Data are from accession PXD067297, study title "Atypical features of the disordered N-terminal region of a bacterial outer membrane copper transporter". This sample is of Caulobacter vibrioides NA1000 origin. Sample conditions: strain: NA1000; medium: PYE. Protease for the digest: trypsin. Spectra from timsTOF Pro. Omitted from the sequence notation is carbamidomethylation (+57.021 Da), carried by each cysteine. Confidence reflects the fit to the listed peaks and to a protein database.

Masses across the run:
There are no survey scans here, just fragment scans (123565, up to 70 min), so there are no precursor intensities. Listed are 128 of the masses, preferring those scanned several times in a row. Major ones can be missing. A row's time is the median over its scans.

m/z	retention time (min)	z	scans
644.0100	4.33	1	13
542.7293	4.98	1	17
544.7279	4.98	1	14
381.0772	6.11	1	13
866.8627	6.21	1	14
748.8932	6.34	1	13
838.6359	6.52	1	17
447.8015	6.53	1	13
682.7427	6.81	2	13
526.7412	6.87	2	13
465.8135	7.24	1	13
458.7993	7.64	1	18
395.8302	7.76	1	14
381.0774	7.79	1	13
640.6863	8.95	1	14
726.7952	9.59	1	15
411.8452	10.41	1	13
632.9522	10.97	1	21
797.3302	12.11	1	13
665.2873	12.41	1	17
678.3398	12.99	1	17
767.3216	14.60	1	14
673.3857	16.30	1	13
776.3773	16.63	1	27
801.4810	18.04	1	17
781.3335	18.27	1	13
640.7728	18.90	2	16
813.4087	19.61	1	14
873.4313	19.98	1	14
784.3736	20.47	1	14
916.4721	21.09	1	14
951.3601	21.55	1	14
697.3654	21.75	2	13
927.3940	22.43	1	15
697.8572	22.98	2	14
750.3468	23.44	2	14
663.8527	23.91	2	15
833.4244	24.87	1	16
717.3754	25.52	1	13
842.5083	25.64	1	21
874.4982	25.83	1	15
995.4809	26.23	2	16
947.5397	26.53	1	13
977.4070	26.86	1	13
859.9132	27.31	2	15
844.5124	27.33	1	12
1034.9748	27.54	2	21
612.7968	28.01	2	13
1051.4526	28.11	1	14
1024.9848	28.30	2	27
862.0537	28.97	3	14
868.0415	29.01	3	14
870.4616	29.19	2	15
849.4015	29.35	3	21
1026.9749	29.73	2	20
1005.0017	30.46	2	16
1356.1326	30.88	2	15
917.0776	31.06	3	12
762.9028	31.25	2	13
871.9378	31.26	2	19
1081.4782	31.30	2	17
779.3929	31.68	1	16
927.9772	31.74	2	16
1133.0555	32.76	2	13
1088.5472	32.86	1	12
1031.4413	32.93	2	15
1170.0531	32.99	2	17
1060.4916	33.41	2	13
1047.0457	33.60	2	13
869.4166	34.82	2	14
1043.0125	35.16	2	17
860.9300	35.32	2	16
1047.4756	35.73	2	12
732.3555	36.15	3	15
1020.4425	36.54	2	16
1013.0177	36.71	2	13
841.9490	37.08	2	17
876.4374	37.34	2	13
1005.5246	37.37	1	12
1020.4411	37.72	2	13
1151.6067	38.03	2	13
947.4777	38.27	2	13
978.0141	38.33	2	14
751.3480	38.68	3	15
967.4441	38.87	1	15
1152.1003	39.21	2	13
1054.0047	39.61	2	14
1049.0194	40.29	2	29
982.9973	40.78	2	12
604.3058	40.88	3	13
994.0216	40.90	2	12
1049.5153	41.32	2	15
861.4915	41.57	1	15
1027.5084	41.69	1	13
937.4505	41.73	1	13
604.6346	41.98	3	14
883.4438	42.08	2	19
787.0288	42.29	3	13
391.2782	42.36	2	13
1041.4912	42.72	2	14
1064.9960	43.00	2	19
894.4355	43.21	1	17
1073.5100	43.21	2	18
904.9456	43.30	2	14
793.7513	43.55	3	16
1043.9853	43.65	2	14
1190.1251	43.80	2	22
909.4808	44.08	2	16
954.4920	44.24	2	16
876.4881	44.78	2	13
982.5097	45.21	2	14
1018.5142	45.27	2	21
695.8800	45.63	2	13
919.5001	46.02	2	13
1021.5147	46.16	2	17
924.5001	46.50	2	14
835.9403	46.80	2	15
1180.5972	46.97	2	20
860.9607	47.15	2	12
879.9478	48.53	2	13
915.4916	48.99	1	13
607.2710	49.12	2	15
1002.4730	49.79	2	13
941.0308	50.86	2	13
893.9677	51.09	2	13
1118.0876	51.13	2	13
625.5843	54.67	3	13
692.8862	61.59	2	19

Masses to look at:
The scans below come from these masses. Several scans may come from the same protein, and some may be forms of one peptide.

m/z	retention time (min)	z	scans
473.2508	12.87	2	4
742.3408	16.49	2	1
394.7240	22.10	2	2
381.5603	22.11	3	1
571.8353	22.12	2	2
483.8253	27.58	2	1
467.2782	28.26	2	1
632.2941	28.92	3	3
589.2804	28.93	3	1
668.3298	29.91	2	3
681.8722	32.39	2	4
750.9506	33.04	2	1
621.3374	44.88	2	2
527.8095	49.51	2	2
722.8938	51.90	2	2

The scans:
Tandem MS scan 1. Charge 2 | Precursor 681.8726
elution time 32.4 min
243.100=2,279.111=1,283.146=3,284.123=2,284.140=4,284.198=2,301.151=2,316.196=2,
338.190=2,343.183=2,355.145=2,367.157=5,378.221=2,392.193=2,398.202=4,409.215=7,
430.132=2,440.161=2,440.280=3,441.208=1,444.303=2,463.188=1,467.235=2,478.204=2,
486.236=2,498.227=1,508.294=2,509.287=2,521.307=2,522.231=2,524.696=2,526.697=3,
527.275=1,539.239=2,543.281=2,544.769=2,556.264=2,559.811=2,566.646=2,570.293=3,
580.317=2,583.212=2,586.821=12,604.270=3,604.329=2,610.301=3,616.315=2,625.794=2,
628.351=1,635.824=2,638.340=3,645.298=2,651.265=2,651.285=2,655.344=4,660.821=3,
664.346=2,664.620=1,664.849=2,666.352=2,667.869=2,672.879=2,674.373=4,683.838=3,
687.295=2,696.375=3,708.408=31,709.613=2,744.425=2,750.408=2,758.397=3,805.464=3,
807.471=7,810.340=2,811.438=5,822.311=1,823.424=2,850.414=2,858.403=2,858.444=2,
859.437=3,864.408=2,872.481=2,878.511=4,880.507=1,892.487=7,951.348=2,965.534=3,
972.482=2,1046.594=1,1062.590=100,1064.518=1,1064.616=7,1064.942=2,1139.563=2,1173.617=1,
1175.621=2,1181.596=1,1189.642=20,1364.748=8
Annotation: y3 (409.215), y4 (508.294), y6 (708.408), y7 (807.471), y8 (878.511), y9 (965.534), y10 (1062.590), b3 (301.151), b4 (398.202), b6 (556.264), b7 (655.344), y3-NH3 (392.193), y11-NH3 (1173.617), y11-H2O++ (586.821), b3-H2O (283.146), b3-NH3 (284.123), b6-NH3 (539.239), b8-H2O (750.408), parent-H2O++ (672.879), int(AVL) (284.198)
Likeliest peptide: ATQPSAVLSVAYR
Estimated probability: 0.99
Source protein: Putative outer membrane protein CC_0351 (CC_0351, Q9AB80)

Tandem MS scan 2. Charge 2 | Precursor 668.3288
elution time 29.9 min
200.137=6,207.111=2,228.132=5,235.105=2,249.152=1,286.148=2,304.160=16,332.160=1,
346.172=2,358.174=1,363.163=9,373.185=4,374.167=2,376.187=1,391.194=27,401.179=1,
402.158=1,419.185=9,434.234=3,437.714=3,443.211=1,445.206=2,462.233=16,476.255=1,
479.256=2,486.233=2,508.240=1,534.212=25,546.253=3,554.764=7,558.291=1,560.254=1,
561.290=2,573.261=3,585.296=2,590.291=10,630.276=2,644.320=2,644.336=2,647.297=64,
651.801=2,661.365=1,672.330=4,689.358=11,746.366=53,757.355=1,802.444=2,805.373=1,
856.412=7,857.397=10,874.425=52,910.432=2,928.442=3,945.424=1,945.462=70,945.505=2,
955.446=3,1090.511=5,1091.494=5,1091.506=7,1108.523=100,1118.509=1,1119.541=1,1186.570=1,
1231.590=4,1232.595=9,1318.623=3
Annotation: y2 (304.160), y3 (419.185), y4 (534.212), y5 (647.297), y6 (746.366), y7 (874.425), y7++ (437.714), y8 (945.462), y9 (1108.523), y9++ (554.764), b2 (228.132), b3 (391.194), b4 (462.233), b5 (590.291), b6 (689.358), b7 (802.444), y2-H2O (286.148), y3-H2O (401.179), y3-NH3 (402.158), y5-NH3 (630.276), y7-H2O (856.412), y7-NH3 (857.397), y8-NH3 (928.442), y9-H2O (1090.511), y9-NH3 (1091.506), y9-NH3++ (546.253), b3-H2O (373.185), b3-NH3 (374.167), b4-NH3 (445.206), b5-NH3 (573.261), b6-NH3 (672.330), a2 (200.137), a6 (661.365), int(YA-CO) (207.111), int(YA) (235.105), int(YAQ) (363.163), int(VIDD) (443.211)
Likeliest peptide: NIYAQVIDDER
Estimated probability: 0.99
Source protein: Large ribosomal subunit protein uL18 (rplR, B8H4F0)

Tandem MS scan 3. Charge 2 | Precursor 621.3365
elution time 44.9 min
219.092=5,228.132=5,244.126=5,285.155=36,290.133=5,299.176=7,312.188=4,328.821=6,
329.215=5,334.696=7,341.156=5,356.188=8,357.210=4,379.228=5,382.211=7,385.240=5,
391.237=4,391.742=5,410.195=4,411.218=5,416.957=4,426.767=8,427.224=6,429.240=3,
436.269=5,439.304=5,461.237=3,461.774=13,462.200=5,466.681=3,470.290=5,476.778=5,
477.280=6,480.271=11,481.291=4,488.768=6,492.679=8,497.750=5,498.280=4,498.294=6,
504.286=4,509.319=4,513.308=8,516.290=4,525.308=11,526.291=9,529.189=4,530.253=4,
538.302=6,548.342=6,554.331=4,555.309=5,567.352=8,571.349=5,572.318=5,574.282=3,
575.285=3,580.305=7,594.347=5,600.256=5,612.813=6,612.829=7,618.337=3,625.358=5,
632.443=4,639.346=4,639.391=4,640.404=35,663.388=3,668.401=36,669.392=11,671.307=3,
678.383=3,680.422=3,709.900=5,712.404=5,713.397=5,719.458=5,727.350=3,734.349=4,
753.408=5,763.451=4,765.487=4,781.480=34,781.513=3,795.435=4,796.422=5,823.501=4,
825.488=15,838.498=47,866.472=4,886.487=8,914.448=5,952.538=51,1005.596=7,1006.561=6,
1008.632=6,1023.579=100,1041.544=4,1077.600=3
Annotation: y3 (290.133), y6 (574.282), b3 (312.188), b5 (498.294), b6 (555.309), b7 (668.401), b8 (781.480), b9 (838.498), b10 (952.538), b11 (1023.579), y8-NH3 (727.350), b11-NH3 (1006.561), b12-NH3 (1077.600), a7 (640.404), parent-NH3++ (612.829), int(SVG) (244.126), int(LGN) (285.155), int(LGNA) (356.188), int(ISVG) (357.210), int(PISVGL) (567.352)
Likeliest peptide: TPISVGLLGNAAE
Estimated probability: 0.98
Source protein: Urocanate hydratase (hutU, B8H2R9)

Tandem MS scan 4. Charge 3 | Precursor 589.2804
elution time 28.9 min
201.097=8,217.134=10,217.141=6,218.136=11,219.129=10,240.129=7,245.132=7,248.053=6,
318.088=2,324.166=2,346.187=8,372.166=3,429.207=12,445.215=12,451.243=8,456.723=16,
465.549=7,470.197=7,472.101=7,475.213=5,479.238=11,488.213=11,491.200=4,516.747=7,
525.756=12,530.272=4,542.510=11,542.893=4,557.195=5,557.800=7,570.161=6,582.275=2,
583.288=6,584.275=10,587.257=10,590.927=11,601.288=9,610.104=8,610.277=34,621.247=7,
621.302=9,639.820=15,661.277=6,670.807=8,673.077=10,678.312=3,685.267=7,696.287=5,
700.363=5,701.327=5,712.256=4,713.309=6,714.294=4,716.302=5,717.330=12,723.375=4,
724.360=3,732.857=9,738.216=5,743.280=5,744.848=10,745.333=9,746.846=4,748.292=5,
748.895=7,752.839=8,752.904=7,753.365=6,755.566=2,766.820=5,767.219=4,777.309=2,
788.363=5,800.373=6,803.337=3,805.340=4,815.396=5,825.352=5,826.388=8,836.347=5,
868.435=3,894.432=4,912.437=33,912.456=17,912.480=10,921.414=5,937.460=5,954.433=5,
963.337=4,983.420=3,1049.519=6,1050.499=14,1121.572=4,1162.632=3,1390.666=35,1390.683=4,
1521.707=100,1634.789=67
Annotation: y5 (601.288), y6 (700.363), y7 (815.396), y8 (912.437), y8++ (456.723), y9 (1049.519), y12 (1390.666), y14 (1634.789), b2 (245.132), b6 (717.330), b10++ (583.288), b13 (1521.707), y5-NH3 (584.275), y8-H2O (894.432), y9-NH3++ (516.747), y13-NH3++ (752.839), b11-NH3++ (610.277), a2 (217.134), int(NNLH) (479.238)
Likeliest peptide: MLMNNLHPDVAERPE
Estimated probability: 0.99
Source protein: Urocanate hydratase (hutU, B8H2R9)

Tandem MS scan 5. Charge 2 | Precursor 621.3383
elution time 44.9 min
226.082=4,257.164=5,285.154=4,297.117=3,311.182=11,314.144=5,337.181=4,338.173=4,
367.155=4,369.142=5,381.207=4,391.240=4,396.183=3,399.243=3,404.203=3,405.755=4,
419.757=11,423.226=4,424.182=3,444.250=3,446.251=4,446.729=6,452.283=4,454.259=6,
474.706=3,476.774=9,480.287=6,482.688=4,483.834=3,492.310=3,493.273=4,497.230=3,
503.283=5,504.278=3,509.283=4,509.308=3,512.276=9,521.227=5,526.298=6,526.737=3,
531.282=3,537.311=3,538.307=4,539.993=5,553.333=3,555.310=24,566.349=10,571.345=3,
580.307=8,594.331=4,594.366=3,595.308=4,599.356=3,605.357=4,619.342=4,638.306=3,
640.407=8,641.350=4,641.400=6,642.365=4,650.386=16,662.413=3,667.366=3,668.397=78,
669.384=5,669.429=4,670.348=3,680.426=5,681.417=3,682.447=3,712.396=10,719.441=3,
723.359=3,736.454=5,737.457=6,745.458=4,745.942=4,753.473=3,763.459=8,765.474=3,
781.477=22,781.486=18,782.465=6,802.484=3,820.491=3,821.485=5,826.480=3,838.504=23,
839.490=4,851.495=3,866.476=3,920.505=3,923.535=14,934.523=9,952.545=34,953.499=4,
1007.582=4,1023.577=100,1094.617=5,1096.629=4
Same precursor as scan 3 and at about the same time. Shared peaks include that scan's b6, b7, b8, b9, b10 and b11.
Annotation: b6 (555.310), b7 (668.397), b8 (781.477), b9 (838.504), b10 (952.545), b11 (1023.577), b12 (1094.617), y7-NH3 (670.348), b4-H2O (381.207), b5-H2O (480.287), b6-H2O (537.311), b7-H2O (650.386), b8-H2O (763.459), b9-H2O (820.491), b10-H2O (934.523), int(LGN) (285.154), int(GNAA) (314.144)
Likeliest peptide: TPISVGLLGNAAE
Estimated probability: 0.98
Source protein: Urocanate hydratase (hutU, B8H2R9)

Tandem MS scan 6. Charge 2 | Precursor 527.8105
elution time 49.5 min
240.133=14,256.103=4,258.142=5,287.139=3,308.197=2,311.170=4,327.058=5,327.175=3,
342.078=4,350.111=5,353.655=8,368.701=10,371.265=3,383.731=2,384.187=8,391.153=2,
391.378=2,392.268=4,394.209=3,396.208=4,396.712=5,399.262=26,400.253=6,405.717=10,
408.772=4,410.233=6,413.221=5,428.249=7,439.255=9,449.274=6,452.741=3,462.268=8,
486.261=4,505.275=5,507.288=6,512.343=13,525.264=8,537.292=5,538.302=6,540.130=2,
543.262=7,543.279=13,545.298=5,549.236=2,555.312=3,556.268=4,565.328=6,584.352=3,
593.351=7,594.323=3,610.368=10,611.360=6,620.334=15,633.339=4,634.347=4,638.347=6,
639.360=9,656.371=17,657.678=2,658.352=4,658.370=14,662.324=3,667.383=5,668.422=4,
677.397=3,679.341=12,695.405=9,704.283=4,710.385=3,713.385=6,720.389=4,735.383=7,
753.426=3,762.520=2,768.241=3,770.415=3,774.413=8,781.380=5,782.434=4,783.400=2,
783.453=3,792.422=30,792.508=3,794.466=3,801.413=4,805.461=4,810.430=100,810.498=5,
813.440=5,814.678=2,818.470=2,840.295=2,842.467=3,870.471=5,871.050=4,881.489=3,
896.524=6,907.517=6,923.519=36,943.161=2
Annotation: y4 (399.262), y5 (512.343), b2 (258.142), b4 (428.249), b5 (543.279), b6 (656.371), b7 (753.426), b8 (810.430), b8++ (405.717), b9 (923.519), b9++ (462.268), b2-H2O (240.133), b4-H2O (410.233), b5-H2O (525.264), b6-H2O (638.347), b7-NH3++ (368.701), b8-H2O (792.422), b8-H2O++ (396.712), a4 (400.253), a8 (782.434), int(LDLP) (439.255)
Likeliest peptide: EKGLDLPGIL
Estimated probability: 0.99
Source protein: Urocanate hydratase (hutU, B8H2R9)

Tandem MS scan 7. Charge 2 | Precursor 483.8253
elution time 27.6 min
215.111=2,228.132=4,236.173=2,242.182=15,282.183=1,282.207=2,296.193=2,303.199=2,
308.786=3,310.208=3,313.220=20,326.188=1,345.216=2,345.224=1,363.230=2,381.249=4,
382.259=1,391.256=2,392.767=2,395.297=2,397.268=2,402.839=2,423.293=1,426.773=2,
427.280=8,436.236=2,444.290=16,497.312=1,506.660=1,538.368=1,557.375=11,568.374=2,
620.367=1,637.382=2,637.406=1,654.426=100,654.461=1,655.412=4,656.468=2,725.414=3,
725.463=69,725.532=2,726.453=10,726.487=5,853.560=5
Annotation: y3 (345.224), y4 (444.290), y5 (557.375), y6 (654.426), y7 (725.463), y7++ (363.230), y8 (853.560), y8++ (427.280), b2 (242.182), b3 (313.220), y2-NH3 (215.111), y6-NH3 (637.406), b3-NH3 (296.193), b6-NH3++ (303.199), int(PIV) (310.208), int(APIV) (381.249), int(PIVI) (423.293)
Likeliest peptide: LKAPIVIGR
Estimated probability: 0.99
Source protein: Urocanate hydratase (hutU, B8H2R9)

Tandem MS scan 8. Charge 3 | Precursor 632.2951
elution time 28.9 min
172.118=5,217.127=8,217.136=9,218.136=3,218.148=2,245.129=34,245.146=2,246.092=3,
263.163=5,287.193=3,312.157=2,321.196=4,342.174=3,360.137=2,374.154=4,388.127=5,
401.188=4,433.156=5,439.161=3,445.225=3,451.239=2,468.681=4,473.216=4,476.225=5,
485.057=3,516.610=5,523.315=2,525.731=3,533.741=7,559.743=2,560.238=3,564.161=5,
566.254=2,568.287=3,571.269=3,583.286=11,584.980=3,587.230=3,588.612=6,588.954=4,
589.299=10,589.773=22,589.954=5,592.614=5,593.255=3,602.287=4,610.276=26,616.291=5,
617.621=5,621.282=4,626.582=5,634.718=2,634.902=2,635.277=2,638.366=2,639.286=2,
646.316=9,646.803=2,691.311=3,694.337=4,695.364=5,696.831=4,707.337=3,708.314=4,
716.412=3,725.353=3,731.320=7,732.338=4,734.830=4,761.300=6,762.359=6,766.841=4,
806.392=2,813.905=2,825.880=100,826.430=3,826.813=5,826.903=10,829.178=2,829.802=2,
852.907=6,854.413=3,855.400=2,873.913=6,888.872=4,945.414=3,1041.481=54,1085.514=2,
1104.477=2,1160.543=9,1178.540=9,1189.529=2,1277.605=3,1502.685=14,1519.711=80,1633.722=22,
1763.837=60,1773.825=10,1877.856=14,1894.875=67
Compared with scan 4, this peptide measures about 129.04 Da heavier. Recurring here: scan 4's b2. Shifted by that mass: that scan's y8 to 1041.481 (y9 here), y9 to 1178.540 (y10 here), y12 to 1519.711 (y13 here), y14 to 1763.837 (y15 here).
Annotation: y3 (374.154), y9 (1041.481), y10 (1178.540), y10++ (589.773), y11++ (646.316), y13 (1519.711), y14++ (825.880), y15 (1763.837), y15+++ (588.612), b2 (245.129), b8++ (476.225), b9++ (533.741), y10-H2O (1160.543), y12-H2O++ (694.337), y13-NH3 (1502.685), y14-NH3 (1633.722), y15-NH3++ (873.913), b5-NH3 (587.230), b11-NH3++ (610.276), a2 (217.136), parent (1894.875), int(MN) (246.092), int(PDV) (312.157), int(NNL) (342.174), int(LMNN) (473.216), a2 13C (218.136)
Likeliest peptide: MLMNNLHPDVAERPEE
Estimated probability: 0.99
Source protein: Urocanate hydratase (hutU, B8H2R9)

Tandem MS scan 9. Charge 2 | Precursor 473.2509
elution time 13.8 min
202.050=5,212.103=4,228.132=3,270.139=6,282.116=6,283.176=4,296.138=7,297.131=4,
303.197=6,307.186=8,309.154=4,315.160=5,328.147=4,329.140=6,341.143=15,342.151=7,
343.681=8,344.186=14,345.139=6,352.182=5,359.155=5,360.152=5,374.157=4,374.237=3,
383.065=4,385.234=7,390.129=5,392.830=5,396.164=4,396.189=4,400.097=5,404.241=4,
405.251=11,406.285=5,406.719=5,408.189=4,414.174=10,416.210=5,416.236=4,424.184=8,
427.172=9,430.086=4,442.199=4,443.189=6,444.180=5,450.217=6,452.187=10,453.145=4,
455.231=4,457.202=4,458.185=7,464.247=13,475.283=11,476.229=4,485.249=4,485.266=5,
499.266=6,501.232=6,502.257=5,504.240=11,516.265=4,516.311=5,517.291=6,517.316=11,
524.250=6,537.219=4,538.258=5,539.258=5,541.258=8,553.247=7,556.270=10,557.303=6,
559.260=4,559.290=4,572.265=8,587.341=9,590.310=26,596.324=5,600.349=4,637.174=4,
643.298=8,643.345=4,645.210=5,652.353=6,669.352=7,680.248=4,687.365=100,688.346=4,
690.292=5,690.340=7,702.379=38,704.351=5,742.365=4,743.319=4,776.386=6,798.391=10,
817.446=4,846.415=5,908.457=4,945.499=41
Annotation: y3 (303.197), y4 (374.237), y6 (516.311), y7 (587.341), y8 (702.379), b3 (359.155), b5 (501.232), b6 (572.265), b7 (643.298), b8 (742.365), b3-H2O (341.143), parent-H2O++ (464.247), parent (945.499)
Likeliest peptide: DKDAAAAVGK
Estimated probability: 0.99
Source protein: Large ribosomal subunit protein uL18 (rplR, B8H4F0)

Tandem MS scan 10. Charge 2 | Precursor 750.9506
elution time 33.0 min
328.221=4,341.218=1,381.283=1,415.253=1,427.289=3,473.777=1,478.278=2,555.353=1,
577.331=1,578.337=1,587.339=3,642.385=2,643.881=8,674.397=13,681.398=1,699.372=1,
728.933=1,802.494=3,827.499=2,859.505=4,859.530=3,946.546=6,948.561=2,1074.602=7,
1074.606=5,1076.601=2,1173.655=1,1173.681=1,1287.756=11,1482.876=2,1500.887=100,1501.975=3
Annotation: y4 (478.278), y6 (674.397), y7 (802.494), y8 (859.505), y9 (946.546), y9++ (473.777), y10 (1074.606), y11 (1173.681), y11++ (587.339), y12++ (643.881), b3 (328.221), b4 (427.289), b5 (555.353), b6 (642.385), b8 (827.499), y11-H2O++ (578.337), b7-H2O (681.398), parent (1500.887), int(LVQ) (341.218)
Likeliest peptide: TLLVQSGKPVGVFR
Estimated probability: 0.99
Source protein: Urocanate hydratase (hutU, B8H2R9)

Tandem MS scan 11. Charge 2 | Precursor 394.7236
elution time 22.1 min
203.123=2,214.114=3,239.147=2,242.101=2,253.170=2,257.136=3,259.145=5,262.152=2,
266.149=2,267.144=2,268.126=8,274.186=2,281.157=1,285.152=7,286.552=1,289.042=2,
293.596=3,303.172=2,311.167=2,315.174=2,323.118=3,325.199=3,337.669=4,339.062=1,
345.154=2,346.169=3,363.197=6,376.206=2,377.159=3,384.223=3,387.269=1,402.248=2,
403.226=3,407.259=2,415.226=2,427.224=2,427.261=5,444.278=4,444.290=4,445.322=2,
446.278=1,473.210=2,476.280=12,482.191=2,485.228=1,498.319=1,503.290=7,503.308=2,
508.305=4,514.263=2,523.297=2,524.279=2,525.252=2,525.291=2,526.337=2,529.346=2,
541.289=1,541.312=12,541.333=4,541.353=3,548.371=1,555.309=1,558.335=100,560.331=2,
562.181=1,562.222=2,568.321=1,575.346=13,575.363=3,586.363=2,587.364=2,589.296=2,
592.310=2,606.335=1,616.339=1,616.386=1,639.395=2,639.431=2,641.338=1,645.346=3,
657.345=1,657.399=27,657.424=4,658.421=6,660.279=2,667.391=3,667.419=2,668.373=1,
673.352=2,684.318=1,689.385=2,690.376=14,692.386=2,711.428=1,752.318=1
Annotation: y2 (274.186), y3 (387.269), y4 (444.290), y5 (558.335), y6 (657.399), b3 (345.154), y4-NH3 (427.261), a2 (203.123), int(NGI) (285.152), int(VNGI) (384.223)
Likeliest peptide: MVNGIVR
Estimated probability: 0.98
Source protein: Transcriptional repressor NrdR (nrdR, B8H533)

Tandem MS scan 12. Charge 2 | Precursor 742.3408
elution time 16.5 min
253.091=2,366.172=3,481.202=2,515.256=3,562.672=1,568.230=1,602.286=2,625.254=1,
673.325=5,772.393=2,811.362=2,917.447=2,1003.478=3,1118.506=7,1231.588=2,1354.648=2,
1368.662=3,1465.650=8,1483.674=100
Annotation: y4 (515.256), y5 (602.286), y6 (673.325), y7 (772.393), y10 (1003.478), y11 (1118.506), y12 (1231.588), y13 (1368.662), b2 (253.091), b3 (366.172), b4 (481.202), b5 (568.230), b6 (625.254), b8 (811.362), parent (1483.674)
Likeliest peptide: DHLDSGSVASPNRE
Estimated probability: 0.99
Source protein: Urocanate hydratase (hutU, B8H2R9)

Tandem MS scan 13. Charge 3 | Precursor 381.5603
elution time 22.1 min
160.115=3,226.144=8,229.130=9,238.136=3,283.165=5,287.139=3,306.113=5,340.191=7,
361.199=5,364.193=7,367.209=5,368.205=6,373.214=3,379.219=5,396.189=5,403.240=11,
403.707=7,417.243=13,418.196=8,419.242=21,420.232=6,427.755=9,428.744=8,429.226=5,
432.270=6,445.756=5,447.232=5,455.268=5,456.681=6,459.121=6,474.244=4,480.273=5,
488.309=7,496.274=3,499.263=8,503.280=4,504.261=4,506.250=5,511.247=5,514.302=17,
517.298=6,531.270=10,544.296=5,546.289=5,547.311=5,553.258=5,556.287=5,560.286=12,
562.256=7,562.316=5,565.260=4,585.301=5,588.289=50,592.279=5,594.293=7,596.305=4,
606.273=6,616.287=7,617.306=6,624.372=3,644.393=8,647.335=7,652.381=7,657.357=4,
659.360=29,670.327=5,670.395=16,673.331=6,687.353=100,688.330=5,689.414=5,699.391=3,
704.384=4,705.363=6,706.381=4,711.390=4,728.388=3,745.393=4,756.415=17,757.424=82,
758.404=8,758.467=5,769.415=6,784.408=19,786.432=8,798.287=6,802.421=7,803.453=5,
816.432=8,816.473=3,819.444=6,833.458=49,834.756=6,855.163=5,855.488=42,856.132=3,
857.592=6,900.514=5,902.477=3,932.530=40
Annotation: y5 (417.243), y7 (670.395), y8 (833.458), y9 (932.530), y8-NH3 (816.432), b4-H2O (455.268)
Likeliest peptide: LPVYRPGGGVK
Estimated probability: 0.98
Source protein: Putative outer membrane protein CC_0351 (CC_0351, Q9AB80)

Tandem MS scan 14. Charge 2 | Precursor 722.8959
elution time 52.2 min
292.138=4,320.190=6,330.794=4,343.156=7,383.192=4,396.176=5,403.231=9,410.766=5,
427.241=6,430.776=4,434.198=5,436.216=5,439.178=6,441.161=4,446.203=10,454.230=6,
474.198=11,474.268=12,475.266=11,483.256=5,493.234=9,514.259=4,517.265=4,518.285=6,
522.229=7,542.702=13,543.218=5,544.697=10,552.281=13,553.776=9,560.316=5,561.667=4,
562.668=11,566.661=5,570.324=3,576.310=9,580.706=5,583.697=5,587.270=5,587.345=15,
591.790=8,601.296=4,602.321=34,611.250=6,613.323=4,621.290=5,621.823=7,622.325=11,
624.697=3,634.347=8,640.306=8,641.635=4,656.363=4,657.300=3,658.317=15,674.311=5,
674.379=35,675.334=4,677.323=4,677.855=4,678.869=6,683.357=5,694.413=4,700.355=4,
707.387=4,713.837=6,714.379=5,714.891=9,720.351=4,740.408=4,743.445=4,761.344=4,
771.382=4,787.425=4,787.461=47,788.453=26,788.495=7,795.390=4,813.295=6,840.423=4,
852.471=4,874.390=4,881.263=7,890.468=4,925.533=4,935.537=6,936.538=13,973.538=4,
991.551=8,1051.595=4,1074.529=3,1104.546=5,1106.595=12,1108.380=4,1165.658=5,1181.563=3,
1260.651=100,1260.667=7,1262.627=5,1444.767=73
Annotation: y3 (403.231), y4 (474.268), y5 (587.345), y6 (674.379), y7 (787.461), y9 (991.551), y10 (1106.595), y11++ (602.321), y12 (1260.651), b5 (454.230), b7 (658.317), y5-NH3 (570.324), y6-H2O (656.363), y9-H2O (973.538), y12-H2O++ (621.823), y12-NH3++ (622.325), y13-NH3++ (678.869), b5-H2O (436.216), b6-H2O (493.234), b7-H2O (640.306), b9-H2O (840.423), parent-NH3++ (714.379), parent (1444.767), int(LGPD) (383.192)
Likeliest peptide: ALGPDGFLSLAVER
Estimated probability: 0.95
Runners-up: AIGPDGFLSLAVER (0.05)
Source protein: Protein FlbA (flbA, P21296)

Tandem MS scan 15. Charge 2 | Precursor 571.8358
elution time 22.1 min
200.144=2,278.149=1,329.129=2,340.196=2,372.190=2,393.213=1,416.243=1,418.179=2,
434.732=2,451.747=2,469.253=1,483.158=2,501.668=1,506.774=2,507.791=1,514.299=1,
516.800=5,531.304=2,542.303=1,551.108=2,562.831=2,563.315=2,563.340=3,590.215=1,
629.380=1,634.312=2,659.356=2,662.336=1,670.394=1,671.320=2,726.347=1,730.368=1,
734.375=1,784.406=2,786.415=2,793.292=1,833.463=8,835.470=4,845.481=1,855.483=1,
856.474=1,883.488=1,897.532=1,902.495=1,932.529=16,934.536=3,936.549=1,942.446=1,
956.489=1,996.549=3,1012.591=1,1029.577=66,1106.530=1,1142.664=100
Same neutral mass as scan 13, in a different charge state and at about the same time. The peaks in common include that scan's y7, y8 and y9.
Annotation: y6 (514.299), y7 (670.394), y8 (833.463), y9 (932.529), y10 (1029.577), b5 (629.380), b10 (996.549), y10-NH3++ (506.774), parent-H2O++ (562.831), parent-NH3++ (563.315), parent (1142.664)
Likeliest peptide: LPVYRPGGGVK
Estimated probability: 0.99
Source protein: Putative outer membrane protein CC_0351 (CC_0351, Q9AB80)

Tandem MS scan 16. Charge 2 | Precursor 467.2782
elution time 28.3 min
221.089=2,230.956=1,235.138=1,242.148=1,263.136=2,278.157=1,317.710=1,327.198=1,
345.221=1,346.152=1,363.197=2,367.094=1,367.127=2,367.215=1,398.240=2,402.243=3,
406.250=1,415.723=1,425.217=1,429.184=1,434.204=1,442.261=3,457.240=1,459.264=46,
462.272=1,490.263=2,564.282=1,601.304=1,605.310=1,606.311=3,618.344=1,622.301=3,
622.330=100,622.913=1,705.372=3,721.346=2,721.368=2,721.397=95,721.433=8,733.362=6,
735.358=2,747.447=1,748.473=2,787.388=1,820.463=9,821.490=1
Annotation: y3 (345.221), y4 (402.243), y5 (459.264), y6 (622.330), y7 (721.397), y8 (820.463), y6-NH3 (605.310), int(YG) (221.089), int(VY) (263.136)
Likeliest peptide: LVVYGGIGR
Estimated probability: 0.99
Source protein: Urocanate hydratase (hutU, B8H2R9)

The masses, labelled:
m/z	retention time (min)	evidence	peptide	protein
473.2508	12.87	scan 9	DKDAAAAVGK	rplR
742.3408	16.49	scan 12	DHLDSGSVASPNRE	hutU
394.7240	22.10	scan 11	MVNGIVR	nrdR
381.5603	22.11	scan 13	LPVYRPGGGVK	CC_0351
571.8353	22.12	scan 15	LPVYRPGGGVK	CC_0351
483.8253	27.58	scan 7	LKAPIVIGR	hutU
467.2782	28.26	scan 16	LVVYGGIGR	hutU
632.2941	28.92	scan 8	MLMNNLHPDVAERPEE	hutU
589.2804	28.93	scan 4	MLMNNLHPDVAERPE	hutU
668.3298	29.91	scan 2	NIYAQVIDDER	rplR
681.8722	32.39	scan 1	ATQPSAVLSVAYR	CC_0351
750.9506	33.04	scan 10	TLLVQSGKPVGVFR	hutU
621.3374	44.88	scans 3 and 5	TPISVGLLGNAAE	hutU
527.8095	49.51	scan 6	EKGLDLPGIL	hutU
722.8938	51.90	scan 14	ALGPDGFLSLAVER	flbA

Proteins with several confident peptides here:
- Scans 1, 13 and 15: 2 peptides of Putative outer membrane protein CC_0351 (CC_0351, Q9AB80). These scans cover residues 191-201 and 241-253 of its 254 residues.
- Scans 2 and 9: 2 peptides of Large ribosomal subunit protein uL18 (rplR, B8H4F0). These scans cover residues 38-48 and 66-75 of its 116 residues.
- Scans 3, 4, 5, 6, 7, 8, 10, 12 and 16: 8 peptides of Urocanate hydratase (hutU, B8H2R9). These scans cover residues 31-55, 78-91, 232-244, 432-454 and 545-554 of its 554 residues.